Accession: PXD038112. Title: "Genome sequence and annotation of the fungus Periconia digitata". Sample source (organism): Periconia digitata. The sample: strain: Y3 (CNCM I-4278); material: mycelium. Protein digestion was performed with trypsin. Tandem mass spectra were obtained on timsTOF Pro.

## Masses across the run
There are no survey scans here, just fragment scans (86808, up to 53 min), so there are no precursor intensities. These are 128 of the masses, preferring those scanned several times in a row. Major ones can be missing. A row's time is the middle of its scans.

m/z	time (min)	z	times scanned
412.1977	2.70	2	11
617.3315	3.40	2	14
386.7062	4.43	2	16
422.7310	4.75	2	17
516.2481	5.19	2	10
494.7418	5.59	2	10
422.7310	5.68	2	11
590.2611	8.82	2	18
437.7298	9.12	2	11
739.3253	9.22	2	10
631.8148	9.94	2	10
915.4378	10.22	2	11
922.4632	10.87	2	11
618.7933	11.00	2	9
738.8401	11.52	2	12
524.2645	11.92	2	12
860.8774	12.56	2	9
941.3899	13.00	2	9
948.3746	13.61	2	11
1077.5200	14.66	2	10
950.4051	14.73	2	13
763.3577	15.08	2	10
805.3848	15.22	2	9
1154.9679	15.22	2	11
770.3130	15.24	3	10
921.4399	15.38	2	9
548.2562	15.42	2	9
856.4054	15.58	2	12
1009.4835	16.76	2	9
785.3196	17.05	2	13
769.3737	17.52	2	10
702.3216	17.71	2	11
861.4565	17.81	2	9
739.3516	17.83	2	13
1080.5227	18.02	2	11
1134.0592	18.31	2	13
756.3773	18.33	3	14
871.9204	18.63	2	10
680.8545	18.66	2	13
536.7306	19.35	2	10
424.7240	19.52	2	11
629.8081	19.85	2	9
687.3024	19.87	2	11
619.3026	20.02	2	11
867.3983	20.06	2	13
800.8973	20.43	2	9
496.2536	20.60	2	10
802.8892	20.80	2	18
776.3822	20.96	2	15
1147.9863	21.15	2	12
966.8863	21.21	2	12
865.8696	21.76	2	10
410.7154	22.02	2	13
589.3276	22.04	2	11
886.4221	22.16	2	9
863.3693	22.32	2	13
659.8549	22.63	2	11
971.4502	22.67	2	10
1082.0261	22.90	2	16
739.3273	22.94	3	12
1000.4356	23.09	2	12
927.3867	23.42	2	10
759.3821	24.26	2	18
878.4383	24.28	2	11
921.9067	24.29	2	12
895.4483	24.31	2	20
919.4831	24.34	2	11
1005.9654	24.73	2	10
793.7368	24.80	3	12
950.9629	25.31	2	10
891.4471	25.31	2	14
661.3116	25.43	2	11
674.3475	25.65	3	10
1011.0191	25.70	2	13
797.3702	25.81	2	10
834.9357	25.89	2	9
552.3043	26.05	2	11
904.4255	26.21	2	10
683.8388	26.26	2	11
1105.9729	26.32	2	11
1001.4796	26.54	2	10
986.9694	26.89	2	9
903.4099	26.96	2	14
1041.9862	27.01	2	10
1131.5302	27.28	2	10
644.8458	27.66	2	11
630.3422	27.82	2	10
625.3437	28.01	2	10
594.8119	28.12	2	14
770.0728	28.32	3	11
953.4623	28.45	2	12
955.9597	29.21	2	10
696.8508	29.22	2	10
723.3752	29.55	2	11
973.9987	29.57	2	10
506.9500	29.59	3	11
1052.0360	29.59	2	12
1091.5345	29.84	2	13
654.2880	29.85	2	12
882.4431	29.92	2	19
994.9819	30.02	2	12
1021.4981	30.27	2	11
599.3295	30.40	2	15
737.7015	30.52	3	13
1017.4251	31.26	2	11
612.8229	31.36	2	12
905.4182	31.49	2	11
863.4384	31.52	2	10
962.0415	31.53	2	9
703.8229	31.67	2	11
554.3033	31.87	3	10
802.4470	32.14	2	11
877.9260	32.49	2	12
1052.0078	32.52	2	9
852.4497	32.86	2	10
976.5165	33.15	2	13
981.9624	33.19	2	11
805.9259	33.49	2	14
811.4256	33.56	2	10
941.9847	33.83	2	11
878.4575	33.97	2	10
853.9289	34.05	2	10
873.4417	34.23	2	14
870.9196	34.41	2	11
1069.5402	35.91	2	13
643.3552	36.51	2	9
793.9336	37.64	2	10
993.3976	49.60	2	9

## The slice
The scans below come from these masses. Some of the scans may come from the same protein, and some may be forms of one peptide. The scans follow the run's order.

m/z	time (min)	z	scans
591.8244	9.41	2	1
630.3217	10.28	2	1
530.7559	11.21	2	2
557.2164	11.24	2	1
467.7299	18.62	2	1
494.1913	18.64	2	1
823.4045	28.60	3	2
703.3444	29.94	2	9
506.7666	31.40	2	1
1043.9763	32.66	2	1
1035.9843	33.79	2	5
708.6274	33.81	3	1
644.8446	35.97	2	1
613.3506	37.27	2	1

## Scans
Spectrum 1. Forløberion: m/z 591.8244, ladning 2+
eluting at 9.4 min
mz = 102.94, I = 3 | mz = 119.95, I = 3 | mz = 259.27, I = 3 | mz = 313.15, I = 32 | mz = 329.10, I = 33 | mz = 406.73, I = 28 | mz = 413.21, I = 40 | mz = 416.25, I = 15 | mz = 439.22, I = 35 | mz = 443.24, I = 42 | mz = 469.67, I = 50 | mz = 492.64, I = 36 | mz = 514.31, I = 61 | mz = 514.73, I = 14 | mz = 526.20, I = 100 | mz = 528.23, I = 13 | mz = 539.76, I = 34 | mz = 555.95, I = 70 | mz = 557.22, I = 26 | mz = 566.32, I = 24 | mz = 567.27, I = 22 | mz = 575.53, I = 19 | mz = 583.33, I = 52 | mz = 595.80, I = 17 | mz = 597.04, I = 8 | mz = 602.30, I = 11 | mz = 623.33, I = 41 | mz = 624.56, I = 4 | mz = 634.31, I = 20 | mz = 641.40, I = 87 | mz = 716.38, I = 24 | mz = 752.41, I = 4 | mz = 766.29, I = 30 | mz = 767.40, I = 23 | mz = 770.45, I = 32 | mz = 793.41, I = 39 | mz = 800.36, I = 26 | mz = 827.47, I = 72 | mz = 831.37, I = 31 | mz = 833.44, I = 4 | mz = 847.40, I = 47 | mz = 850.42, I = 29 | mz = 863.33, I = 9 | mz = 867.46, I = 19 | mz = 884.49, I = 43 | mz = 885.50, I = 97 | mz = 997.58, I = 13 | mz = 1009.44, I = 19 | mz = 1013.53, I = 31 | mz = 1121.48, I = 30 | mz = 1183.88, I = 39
ID: ANLGGEKPAVAR
Assignment confidence: secure, 99%
Matched peaks: 416.25 (y(4)), 641.40 (y(6)), 770.45 (y(7)), 827.47 (y(8)), 884.49 (y(9)), 997.58 (y(10)), 413.21 (b(5)), 767.40 (b(8)), 867.46 (y(9)-NH3), 583.33 (precursor-NH3^2)

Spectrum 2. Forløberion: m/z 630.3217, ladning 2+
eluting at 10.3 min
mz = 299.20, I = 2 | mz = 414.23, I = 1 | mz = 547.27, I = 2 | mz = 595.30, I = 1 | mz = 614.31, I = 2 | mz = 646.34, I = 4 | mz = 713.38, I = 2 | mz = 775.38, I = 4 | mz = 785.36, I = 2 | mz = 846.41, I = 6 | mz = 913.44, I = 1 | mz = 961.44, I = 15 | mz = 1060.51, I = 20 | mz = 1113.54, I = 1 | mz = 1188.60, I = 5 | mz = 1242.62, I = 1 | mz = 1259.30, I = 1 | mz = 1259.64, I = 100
ID: AKVDAEVAEAEK
Assignment confidence: secure, 99%
Matched peaks: 547.27 (y(5)), 646.34 (y(6)), 775.38 (y(7)), 846.41 (y(8)), 961.44 (y(9)), 1060.51 (y(10)), 1188.60 (y(11)), 299.20 (b(3)), 414.23 (b(4)), 614.31 (b(6)), 713.38 (b(7)), 1113.54 (b(11)), 1259.64 (precursor)

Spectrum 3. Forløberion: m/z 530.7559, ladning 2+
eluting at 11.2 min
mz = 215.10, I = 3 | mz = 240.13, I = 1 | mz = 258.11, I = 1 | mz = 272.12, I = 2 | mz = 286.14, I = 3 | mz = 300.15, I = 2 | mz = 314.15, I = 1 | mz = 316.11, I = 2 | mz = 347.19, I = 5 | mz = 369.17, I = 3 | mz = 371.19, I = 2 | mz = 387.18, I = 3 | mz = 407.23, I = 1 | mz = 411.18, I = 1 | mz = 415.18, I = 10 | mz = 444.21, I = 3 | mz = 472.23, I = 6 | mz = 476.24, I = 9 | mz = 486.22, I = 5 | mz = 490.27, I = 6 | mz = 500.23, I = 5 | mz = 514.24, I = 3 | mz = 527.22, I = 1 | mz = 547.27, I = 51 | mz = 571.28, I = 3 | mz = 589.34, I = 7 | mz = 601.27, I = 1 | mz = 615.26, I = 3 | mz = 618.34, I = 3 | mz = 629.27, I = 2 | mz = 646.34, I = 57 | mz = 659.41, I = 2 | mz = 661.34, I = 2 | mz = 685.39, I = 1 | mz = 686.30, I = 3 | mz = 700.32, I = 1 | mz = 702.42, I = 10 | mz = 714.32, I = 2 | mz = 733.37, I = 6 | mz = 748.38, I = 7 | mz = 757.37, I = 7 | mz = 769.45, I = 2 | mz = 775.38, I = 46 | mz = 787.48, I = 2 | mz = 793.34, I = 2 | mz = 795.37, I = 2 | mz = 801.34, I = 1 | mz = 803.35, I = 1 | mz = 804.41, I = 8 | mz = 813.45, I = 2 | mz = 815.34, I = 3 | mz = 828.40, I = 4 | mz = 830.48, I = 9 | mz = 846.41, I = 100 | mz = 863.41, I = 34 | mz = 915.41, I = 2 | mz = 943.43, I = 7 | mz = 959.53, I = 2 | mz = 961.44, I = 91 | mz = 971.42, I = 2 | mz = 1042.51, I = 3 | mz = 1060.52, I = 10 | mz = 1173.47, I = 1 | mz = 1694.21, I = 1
Relative to scan 2, the neutral mass is about 199.13 Da lighter. The peaks in common include that scan's y(5), y(6), y(7), y(8) and y(9). Shifted by that mass: that scan's b(4) to 215.10 (b(2) here), b(6) to 415.18 (b(4) here), b(7) to 514.24 (b(5) here).
ID: VDAEVAEAEK
Assignment confidence: secure, 99%
Matched peaks: 347.19 (y(3)), 476.24 (y(4)), 547.27 (y(5)), 646.34 (y(6)), 775.38 (y(7)), 846.41 (y(8)), 961.44 (y(9)), 215.10 (b(2)), 286.14 (b(3)), 415.18 (b(4)), 514.24 (b(5)), 714.32 (b(7)), 757.37 (y(7)-H2O), 828.40 (y(8)-H2O), 943.43 (y(9)-H2O), 387.18 (a(4)), 272.12 (AEA internal), 300.15 (AEV internal), 316.11 (DAE internal), 371.19 (AEVA internal)

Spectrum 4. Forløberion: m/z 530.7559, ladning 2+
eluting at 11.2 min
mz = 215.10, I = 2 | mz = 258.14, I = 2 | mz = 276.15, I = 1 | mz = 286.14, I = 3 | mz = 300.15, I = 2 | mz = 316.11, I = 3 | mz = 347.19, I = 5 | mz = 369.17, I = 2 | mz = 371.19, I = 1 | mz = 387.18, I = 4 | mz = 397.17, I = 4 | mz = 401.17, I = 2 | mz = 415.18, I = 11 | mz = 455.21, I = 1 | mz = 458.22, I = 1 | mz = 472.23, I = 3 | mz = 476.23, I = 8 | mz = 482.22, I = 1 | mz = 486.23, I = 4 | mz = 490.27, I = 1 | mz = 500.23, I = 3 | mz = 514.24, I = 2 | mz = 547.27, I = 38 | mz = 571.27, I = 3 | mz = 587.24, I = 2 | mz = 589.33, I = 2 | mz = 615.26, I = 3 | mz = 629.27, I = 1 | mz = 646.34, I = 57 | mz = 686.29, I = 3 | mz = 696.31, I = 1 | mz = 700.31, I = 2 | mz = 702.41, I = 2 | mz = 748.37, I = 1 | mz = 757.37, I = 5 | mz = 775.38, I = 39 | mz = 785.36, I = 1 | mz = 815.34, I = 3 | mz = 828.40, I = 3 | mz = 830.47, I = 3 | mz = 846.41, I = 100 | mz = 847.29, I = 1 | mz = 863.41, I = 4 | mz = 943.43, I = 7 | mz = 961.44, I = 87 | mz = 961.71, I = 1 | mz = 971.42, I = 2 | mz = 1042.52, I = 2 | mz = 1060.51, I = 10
Same precursor as scan 3 and at about the same time. Shared peaks include that scan's b(5), y(3), y(4), y(5), y(6), y(7), y(8) and y(9).
ID: VDAEVAEAEK
Assignment confidence: secure, 99%
Matched peaks: 276.15 (y(2)), 347.19 (y(3)), 476.23 (y(4)), 547.27 (y(5)), 646.34 (y(6)), 775.38 (y(7)), 846.41 (y(8)), 961.44 (y(9)), 215.10 (b(2)), 286.14 (b(3)), 415.18 (b(4)), 514.24 (b(5)), 785.36 (b(8)), 458.22 (y(4)-H2O), 757.37 (y(7)-H2O), 828.40 (y(8)-H2O), 943.43 (y(9)-H2O), 472.23 (y(9)-H2O^2), 397.17 (b(4)-H2O), 696.31 (b(7)-H2O), 258.14 (a(3)), 387.18 (a(4)), 1060.51 (precursor), 300.15 (AEV internal), 316.11 (DAE internal), 371.19 (AEVA internal), 401.17 (AEAE internal)

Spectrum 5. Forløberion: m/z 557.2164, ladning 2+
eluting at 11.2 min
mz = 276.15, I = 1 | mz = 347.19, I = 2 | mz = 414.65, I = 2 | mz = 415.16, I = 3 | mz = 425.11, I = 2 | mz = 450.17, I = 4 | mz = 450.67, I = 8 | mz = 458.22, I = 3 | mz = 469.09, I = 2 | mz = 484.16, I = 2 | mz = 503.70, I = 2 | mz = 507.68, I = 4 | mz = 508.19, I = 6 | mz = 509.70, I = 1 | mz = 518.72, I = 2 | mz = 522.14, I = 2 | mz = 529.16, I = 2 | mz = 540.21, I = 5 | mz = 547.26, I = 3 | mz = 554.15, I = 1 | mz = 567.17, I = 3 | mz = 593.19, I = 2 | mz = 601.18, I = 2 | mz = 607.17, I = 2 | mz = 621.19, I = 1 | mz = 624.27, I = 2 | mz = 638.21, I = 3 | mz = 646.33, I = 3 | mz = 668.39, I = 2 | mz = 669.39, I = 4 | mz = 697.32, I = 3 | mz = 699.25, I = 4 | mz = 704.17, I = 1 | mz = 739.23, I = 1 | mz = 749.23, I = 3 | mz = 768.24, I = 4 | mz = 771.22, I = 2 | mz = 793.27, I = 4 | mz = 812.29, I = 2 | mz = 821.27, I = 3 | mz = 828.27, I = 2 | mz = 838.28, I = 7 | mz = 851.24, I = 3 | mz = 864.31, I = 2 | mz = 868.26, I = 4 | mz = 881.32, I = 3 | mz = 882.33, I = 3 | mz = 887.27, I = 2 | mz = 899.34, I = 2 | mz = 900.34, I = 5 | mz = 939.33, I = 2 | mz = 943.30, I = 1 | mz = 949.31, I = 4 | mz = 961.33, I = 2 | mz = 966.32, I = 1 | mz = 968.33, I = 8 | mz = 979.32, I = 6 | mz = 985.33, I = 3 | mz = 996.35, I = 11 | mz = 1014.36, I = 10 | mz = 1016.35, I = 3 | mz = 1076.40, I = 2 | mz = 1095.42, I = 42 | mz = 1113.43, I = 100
Against scan 3, the neutral mass is about 52.92 Da heavier. The peaks in common include scan 3's y(3), y(5) and y(6). Moved by the same mass: that scan's b(5) to 567.17, y(8) to 899.34, y(9) to 1014.36.
ID: VDAEVAEAEK + an iron(III) ion in place of three protons (+52.911 Da) (site open)
Assignment confidence: probable, 90%
Matched peaks: 276.15 (y(2)), 347.19 (y(3)), 547.26 (y(5)), 646.33 (y(6)), 414.65 (y(7)^2), 899.34 (y(8)), 450.17 (y(8)^2), 1014.36 (y(9)), 507.68 (y(9)^2), 567.17 (b(5)), 638.21 (b(6)), 838.28 (b(8)), 458.22 (y(4)-H2O), 881.32 (y(8)-H2O), 996.35 (y(9)-H2O), 749.23 (b(7)-H2O), 949.31 (b(9)-H2O), 1113.43 (precursor), 882.33 (y(8)-H2O 13C)

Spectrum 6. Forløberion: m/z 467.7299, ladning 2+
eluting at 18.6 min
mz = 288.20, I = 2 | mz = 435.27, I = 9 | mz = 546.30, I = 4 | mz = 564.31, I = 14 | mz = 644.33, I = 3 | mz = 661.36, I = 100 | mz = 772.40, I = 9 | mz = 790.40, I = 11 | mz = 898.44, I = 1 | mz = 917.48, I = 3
ID: GSEPEFLR
Assignment confidence: secure, 99%
Matched peaks: 288.20 (y(2)), 435.27 (y(3)), 564.31 (y(4)), 661.36 (y(5)), 790.40 (y(6)), 546.30 (y(4)-H2O), 644.33 (y(5)-NH3), 772.40 (y(6)-H2O)

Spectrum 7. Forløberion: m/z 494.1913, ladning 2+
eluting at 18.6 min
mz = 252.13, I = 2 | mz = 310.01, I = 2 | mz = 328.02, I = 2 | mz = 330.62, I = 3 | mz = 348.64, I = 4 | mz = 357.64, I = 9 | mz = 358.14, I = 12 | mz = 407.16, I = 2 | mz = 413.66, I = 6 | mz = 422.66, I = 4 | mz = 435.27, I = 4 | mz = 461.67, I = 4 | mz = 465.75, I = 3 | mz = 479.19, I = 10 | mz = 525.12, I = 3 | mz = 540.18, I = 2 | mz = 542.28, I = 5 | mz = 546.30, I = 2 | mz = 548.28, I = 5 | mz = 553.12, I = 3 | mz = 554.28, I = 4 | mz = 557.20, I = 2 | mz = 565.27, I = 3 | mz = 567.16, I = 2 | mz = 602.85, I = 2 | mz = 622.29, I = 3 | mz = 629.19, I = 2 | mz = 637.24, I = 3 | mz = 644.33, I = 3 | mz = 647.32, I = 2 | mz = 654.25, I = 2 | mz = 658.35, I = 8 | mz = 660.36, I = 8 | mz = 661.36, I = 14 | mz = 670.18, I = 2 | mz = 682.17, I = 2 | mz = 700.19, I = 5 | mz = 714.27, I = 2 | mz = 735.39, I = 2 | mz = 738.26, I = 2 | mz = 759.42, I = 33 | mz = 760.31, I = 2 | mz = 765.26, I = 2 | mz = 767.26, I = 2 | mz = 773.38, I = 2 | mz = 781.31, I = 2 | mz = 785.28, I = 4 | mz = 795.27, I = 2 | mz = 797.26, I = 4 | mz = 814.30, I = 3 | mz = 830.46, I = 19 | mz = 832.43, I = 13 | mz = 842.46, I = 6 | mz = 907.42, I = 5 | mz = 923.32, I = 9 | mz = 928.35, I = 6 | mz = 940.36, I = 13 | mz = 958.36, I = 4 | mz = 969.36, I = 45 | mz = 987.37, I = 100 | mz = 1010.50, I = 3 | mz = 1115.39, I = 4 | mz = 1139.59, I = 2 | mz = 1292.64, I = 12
ID: no reliable match

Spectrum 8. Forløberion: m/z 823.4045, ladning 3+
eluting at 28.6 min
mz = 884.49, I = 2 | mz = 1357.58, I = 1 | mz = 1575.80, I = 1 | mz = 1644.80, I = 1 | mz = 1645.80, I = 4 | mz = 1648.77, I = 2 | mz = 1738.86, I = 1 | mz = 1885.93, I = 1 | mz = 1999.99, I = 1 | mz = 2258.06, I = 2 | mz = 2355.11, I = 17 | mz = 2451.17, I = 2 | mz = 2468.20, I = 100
ID: IPEENFYYTEANLGGEKPAVAR
Assignment confidence: probable, 90%
Matched peaks: 884.49 (y(9)), 1575.80 (y(15)), 1738.86 (y(16)), 1885.93 (y(17)), 1999.99 (y(18)), 2258.06 (y(20)), 2355.11 (y(21)), 1357.58 (b(11)), 2468.20 (precursor)

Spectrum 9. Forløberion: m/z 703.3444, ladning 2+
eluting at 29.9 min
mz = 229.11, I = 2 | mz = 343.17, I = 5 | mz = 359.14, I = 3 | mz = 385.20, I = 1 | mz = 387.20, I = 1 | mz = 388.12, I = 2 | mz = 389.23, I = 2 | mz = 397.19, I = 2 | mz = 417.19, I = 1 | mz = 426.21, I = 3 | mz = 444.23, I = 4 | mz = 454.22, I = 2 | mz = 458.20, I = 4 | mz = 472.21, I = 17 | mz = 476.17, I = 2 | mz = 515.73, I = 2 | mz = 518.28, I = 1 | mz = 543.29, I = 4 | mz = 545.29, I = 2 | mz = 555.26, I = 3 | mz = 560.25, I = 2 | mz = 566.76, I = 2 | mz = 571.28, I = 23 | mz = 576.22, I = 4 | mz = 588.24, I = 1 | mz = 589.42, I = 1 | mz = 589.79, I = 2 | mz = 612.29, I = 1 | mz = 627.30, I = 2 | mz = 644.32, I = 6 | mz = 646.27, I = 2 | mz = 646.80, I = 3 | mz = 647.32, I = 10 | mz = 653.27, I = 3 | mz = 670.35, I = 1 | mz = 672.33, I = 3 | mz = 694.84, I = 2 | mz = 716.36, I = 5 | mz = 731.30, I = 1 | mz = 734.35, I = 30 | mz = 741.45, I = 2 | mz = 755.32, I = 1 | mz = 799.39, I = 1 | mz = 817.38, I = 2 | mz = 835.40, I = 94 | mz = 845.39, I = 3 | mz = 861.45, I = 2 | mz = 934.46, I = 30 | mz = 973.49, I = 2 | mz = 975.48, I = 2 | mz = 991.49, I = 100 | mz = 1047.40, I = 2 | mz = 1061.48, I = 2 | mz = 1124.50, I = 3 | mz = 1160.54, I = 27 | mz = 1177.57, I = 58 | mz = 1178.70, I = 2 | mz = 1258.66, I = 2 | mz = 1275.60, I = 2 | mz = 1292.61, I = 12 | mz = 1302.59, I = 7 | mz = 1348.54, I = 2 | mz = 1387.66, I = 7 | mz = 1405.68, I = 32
ID: LDWGVTSEEELK
Assignment confidence: secure, 99%
Matched peaks: 389.23 (y(3)), 518.28 (y(4)), 647.32 (y(5)), 734.35 (y(6)), 835.40 (y(7)), 934.46 (y(8)), 991.49 (y(9)), 1177.57 (y(10)), 1292.61 (y(11)), 646.80 (y(11)^2), 229.11 (b(2)), 472.21 (b(4)), 571.28 (b(5)), 672.33 (b(6)), 817.38 (y(7)-H2O), 973.49 (y(9)-H2O), 1160.54 (y(10)-NH3), 397.19 (b(3)-H2O), 387.20 (a(3)), 543.29 (a(5)), 694.84 (precursor-NH3^2), 1405.68 (precursor), 343.17 (WGV internal), 359.14 (DWG internal), 458.20 (DWGV internal)

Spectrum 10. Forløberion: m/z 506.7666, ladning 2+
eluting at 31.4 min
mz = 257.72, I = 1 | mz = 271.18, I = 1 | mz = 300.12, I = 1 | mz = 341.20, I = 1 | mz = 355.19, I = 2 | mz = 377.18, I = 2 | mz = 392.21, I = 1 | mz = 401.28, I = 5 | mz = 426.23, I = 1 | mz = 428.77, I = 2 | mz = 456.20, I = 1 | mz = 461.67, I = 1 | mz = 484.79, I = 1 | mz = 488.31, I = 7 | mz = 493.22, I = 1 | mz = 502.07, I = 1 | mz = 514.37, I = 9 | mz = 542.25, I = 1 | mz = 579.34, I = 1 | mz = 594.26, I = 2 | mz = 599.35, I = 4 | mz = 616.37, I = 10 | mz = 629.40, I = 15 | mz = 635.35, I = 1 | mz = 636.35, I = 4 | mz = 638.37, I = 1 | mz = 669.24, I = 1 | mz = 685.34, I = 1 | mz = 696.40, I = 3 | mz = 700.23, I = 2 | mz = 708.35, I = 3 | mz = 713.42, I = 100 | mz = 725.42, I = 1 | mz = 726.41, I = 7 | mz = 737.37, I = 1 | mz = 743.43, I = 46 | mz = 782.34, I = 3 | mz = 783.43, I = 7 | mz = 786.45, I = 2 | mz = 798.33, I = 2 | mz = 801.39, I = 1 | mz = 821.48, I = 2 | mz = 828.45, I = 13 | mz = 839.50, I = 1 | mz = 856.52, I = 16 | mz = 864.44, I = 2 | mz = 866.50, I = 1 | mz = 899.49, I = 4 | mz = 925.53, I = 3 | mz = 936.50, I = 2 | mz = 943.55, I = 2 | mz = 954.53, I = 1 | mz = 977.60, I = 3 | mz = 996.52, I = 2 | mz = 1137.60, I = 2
ID: (+42.01)-AADPQSLLR
Assignment confidence: secure, 99%
Matched peaks: 401.28 (y(3)), 488.31 (y(4)), 616.37 (y(5)), 713.42 (y(6)), 828.45 (y(7)), 899.49 (y(8)), 300.12 (b(3)), 271.18 (y(2)-NH3), 599.35 (y(5)-NH3), 696.40 (y(6)-NH3), 426.23 (PQSL internal)

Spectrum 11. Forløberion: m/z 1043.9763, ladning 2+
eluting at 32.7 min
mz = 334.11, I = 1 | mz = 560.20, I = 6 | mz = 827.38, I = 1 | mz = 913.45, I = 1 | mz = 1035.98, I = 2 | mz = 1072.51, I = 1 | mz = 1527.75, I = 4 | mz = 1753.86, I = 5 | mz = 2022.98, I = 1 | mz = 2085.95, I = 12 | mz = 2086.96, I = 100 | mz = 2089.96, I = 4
ID: M(+15.99)DAPEPTGTTLYEDIYVR
Assignment confidence: uncertain, 60%
Matched peaks: 1527.75 (y(13)), 1753.86 (y(15)), 334.11 (b(3)), 560.20 (b(5)), 2086.96 (precursor)

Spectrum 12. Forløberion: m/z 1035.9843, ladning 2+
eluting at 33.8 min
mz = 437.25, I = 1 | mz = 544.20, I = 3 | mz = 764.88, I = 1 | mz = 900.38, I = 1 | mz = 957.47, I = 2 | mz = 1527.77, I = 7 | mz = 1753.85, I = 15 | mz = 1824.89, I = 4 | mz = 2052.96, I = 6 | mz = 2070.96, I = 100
ID: MDAPEPTGTTLYEDIYVR
Assignment confidence: probable, 90%
Matched peaks: 437.25 (y(3)), 957.47 (y(7)), 1527.77 (y(13)), 1753.85 (y(15)), 1824.89 (y(16)), 544.20 (b(5)), 900.38 (b(9)), 2070.96 (precursor)

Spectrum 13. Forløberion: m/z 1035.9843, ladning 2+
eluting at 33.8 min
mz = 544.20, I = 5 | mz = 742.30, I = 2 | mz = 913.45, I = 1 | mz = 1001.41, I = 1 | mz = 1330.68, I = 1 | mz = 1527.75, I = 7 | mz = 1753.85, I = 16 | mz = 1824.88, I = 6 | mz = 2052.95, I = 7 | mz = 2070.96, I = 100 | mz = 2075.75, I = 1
Same precursor as scan 12 and at about the same time. Recurring here: scan 12's b(5), y(13), y(15) and y(16).
ID: MDAPEPTGTTLYEDIYVR
Assignment confidence: probable, 90%
Matched peaks: 1527.75 (y(13)), 1753.85 (y(15)), 1824.88 (y(16)), 544.20 (b(5)), 742.30 (b(7)), 1001.41 (b(10)), 2070.96 (precursor)

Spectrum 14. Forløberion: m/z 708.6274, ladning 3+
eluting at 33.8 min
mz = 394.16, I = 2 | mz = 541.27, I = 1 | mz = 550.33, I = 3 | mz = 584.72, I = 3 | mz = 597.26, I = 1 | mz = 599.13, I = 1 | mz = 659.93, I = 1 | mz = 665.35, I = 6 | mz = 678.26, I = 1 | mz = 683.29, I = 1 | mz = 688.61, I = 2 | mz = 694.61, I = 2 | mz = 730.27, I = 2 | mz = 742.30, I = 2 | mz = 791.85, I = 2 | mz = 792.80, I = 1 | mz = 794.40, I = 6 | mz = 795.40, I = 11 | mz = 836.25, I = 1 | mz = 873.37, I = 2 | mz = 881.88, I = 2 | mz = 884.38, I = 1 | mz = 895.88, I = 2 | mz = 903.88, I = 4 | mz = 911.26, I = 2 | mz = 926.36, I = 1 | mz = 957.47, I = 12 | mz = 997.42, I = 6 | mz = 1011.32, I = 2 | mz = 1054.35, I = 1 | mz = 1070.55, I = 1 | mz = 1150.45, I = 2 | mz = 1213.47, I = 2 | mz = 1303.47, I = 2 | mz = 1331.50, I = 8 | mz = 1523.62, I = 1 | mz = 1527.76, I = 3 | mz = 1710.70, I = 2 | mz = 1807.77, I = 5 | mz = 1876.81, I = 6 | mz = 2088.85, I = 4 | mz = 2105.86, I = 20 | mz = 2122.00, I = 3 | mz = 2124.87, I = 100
ID: MDAPEPTGTTLYEDIYVR + an iron(III) ion in place of three protons (+52.911 Da) (site open)
Assignment confidence: uncertain, 40%
Matched peaks: 550.33 (y(4)), 665.35 (y(5)), 794.40 (y(6)), 957.47 (y(7)), 1070.55 (y(8)), 1527.76 (y(13)), 903.88 (y(15)^2), 1054.35 (b(10))

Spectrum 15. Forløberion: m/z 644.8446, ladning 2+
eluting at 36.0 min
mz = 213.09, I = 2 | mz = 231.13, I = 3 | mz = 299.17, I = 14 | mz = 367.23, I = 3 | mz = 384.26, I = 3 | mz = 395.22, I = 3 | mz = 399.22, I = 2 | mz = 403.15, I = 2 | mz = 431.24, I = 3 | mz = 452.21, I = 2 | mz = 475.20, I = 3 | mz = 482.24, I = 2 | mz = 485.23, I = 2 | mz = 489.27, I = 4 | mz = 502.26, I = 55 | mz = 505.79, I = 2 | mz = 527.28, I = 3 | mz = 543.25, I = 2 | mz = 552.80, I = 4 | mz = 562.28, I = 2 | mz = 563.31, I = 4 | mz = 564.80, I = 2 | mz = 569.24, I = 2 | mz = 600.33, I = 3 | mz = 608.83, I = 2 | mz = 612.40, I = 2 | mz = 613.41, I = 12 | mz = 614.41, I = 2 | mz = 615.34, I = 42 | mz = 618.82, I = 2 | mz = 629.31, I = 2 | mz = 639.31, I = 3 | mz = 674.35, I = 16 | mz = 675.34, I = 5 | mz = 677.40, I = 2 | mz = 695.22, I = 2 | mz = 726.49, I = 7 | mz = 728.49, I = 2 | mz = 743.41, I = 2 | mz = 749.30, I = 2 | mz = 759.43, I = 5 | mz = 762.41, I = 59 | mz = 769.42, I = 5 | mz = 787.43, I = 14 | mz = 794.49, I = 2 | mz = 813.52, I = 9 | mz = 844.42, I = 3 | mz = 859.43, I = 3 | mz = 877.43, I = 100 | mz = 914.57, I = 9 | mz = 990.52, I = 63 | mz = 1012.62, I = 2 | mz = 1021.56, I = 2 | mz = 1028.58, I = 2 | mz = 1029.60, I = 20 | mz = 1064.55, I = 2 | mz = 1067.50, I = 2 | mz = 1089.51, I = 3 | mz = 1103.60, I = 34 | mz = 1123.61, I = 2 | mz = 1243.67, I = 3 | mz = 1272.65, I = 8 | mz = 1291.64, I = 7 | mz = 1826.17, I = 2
ID: GQLLDFLPETR
Assignment confidence: secure, 99%
Matched peaks: 502.26 (y(4)), 615.34 (y(5)), 762.41 (y(6)), 877.43 (y(7)), 990.52 (y(8)), 1103.60 (y(9)), 527.28 (b(5)), 674.35 (b(6)), 787.43 (b(7)), 485.23 (y(4)-NH3), 859.43 (y(7)-H2O), 395.22 (b(4)-NH3), 769.42 (b(7)-H2O), 759.43 (a(7))

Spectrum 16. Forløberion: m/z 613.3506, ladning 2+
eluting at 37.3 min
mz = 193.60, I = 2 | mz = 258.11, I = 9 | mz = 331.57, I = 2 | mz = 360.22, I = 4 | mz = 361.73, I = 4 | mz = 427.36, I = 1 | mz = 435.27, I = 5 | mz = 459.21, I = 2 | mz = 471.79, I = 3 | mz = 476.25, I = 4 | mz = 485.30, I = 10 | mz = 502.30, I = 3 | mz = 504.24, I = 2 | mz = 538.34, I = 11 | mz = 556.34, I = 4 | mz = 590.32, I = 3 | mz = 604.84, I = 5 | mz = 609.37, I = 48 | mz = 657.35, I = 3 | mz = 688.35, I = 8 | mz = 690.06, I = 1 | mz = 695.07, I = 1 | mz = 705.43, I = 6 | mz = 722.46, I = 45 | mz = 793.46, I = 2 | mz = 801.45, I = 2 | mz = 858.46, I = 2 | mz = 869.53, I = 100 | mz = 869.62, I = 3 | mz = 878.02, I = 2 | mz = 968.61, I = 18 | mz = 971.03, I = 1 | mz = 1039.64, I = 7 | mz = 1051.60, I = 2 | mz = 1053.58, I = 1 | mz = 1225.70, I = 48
ID: DAAVFLALLHR
Assignment confidence: secure, 99%
Matched peaks: 538.34 (y(4)), 609.37 (y(5)), 722.46 (y(6)), 361.73 (y(6)^2), 869.53 (y(7)), 435.27 (y(7)^2), 968.61 (y(8)), 1039.64 (y(9)), 258.11 (b(3)), 504.24 (b(5)), 688.35 (b(7)), 801.45 (b(8)), 1051.60 (b(10)), 705.43 (y(6)-NH3), 476.25 (a(5)), 604.84 (precursor-NH3^2), 1225.70 (precursor), 360.22 (VFL internal)

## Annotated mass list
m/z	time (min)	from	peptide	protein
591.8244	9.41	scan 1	ANLGGEKPAVAR	Pyruvate dehydrogenase E1 component subunit alpha (A0A9W4UF00)
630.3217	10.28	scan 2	AKVDAEVAEAEK	Pyruvate dehydrogenase E1 component subunit alpha (A0A9W4UF00)
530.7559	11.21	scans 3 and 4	VDAEVAEAEK	Pyruvate dehydrogenase E1 component subunit alpha (A0A9W4UF00)
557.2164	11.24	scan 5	VDAEVAEAEK with an iron(III) ion in place of three protons (+52.911 Da); the site is not settled	Pyruvate dehydrogenase E1 component subunit alpha (A0A9W4UF00)
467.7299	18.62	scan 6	GSEPEFLR	Pyruvate dehydrogenase E1 component subunit alpha (A0A9W4UF00)
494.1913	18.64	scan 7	unlabelled	-
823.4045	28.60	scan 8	IPEENFYYTEANLGGEKPAVAR	Pyruvate dehydrogenase E1 component subunit alpha (A0A9W4UF00)
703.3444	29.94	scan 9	LDWGVTSEEELK	Pyruvate dehydrogenase E1 component subunit alpha (A0A9W4UF00)
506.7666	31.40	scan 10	(+42.01)-AADPQSLLR	Malate synthase (A0A9W4XGX4)
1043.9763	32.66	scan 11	M(+15.99)DAPEPTGTTLYEDIYVR (uncertain)	Pyruvate dehydrogenase E1 component subunit alpha (A0A9W4UF00), if the peptide is right
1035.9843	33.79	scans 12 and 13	MDAPEPTGTTLYEDIYVR	Pyruvate dehydrogenase E1 component subunit alpha (A0A9W4UF00)
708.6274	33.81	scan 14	MDAPEPTGTTLYEDIYVR with an iron(III) ion in place of three protons (+52.911 Da) (unlocalised) (only a guess)	Pyruvate dehydrogenase E1 component subunit alpha (A0A9W4UF00), if the peptide is right
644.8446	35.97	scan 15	GQLLDFLPETR	Malate synthase (A0A9W4XGX4)
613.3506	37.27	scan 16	DAAVFLALLHR	Malate synthase (A0A9W4XGX4)

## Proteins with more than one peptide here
- Scans 1, 2, 3, 4, 5, 6, 8, 9, 12 and 13: 7 peptides of Pyruvate dehydrogenase E1 component subunit alpha (PDIGIT_LOCUS7555, A0A9W4UF00). These scans cover residues 338-349, 357-394 and 397-418 of its 419 residues. Scans 11 and 14 may belong here too.
- Scans 10, 15 and 16: 3 peptides of Malate synthase (PDIGIT_LOCUS1138, A0A9W4XGX4). These scans cover residues 2-10, 29-39 and 62-72 of its 543 residues.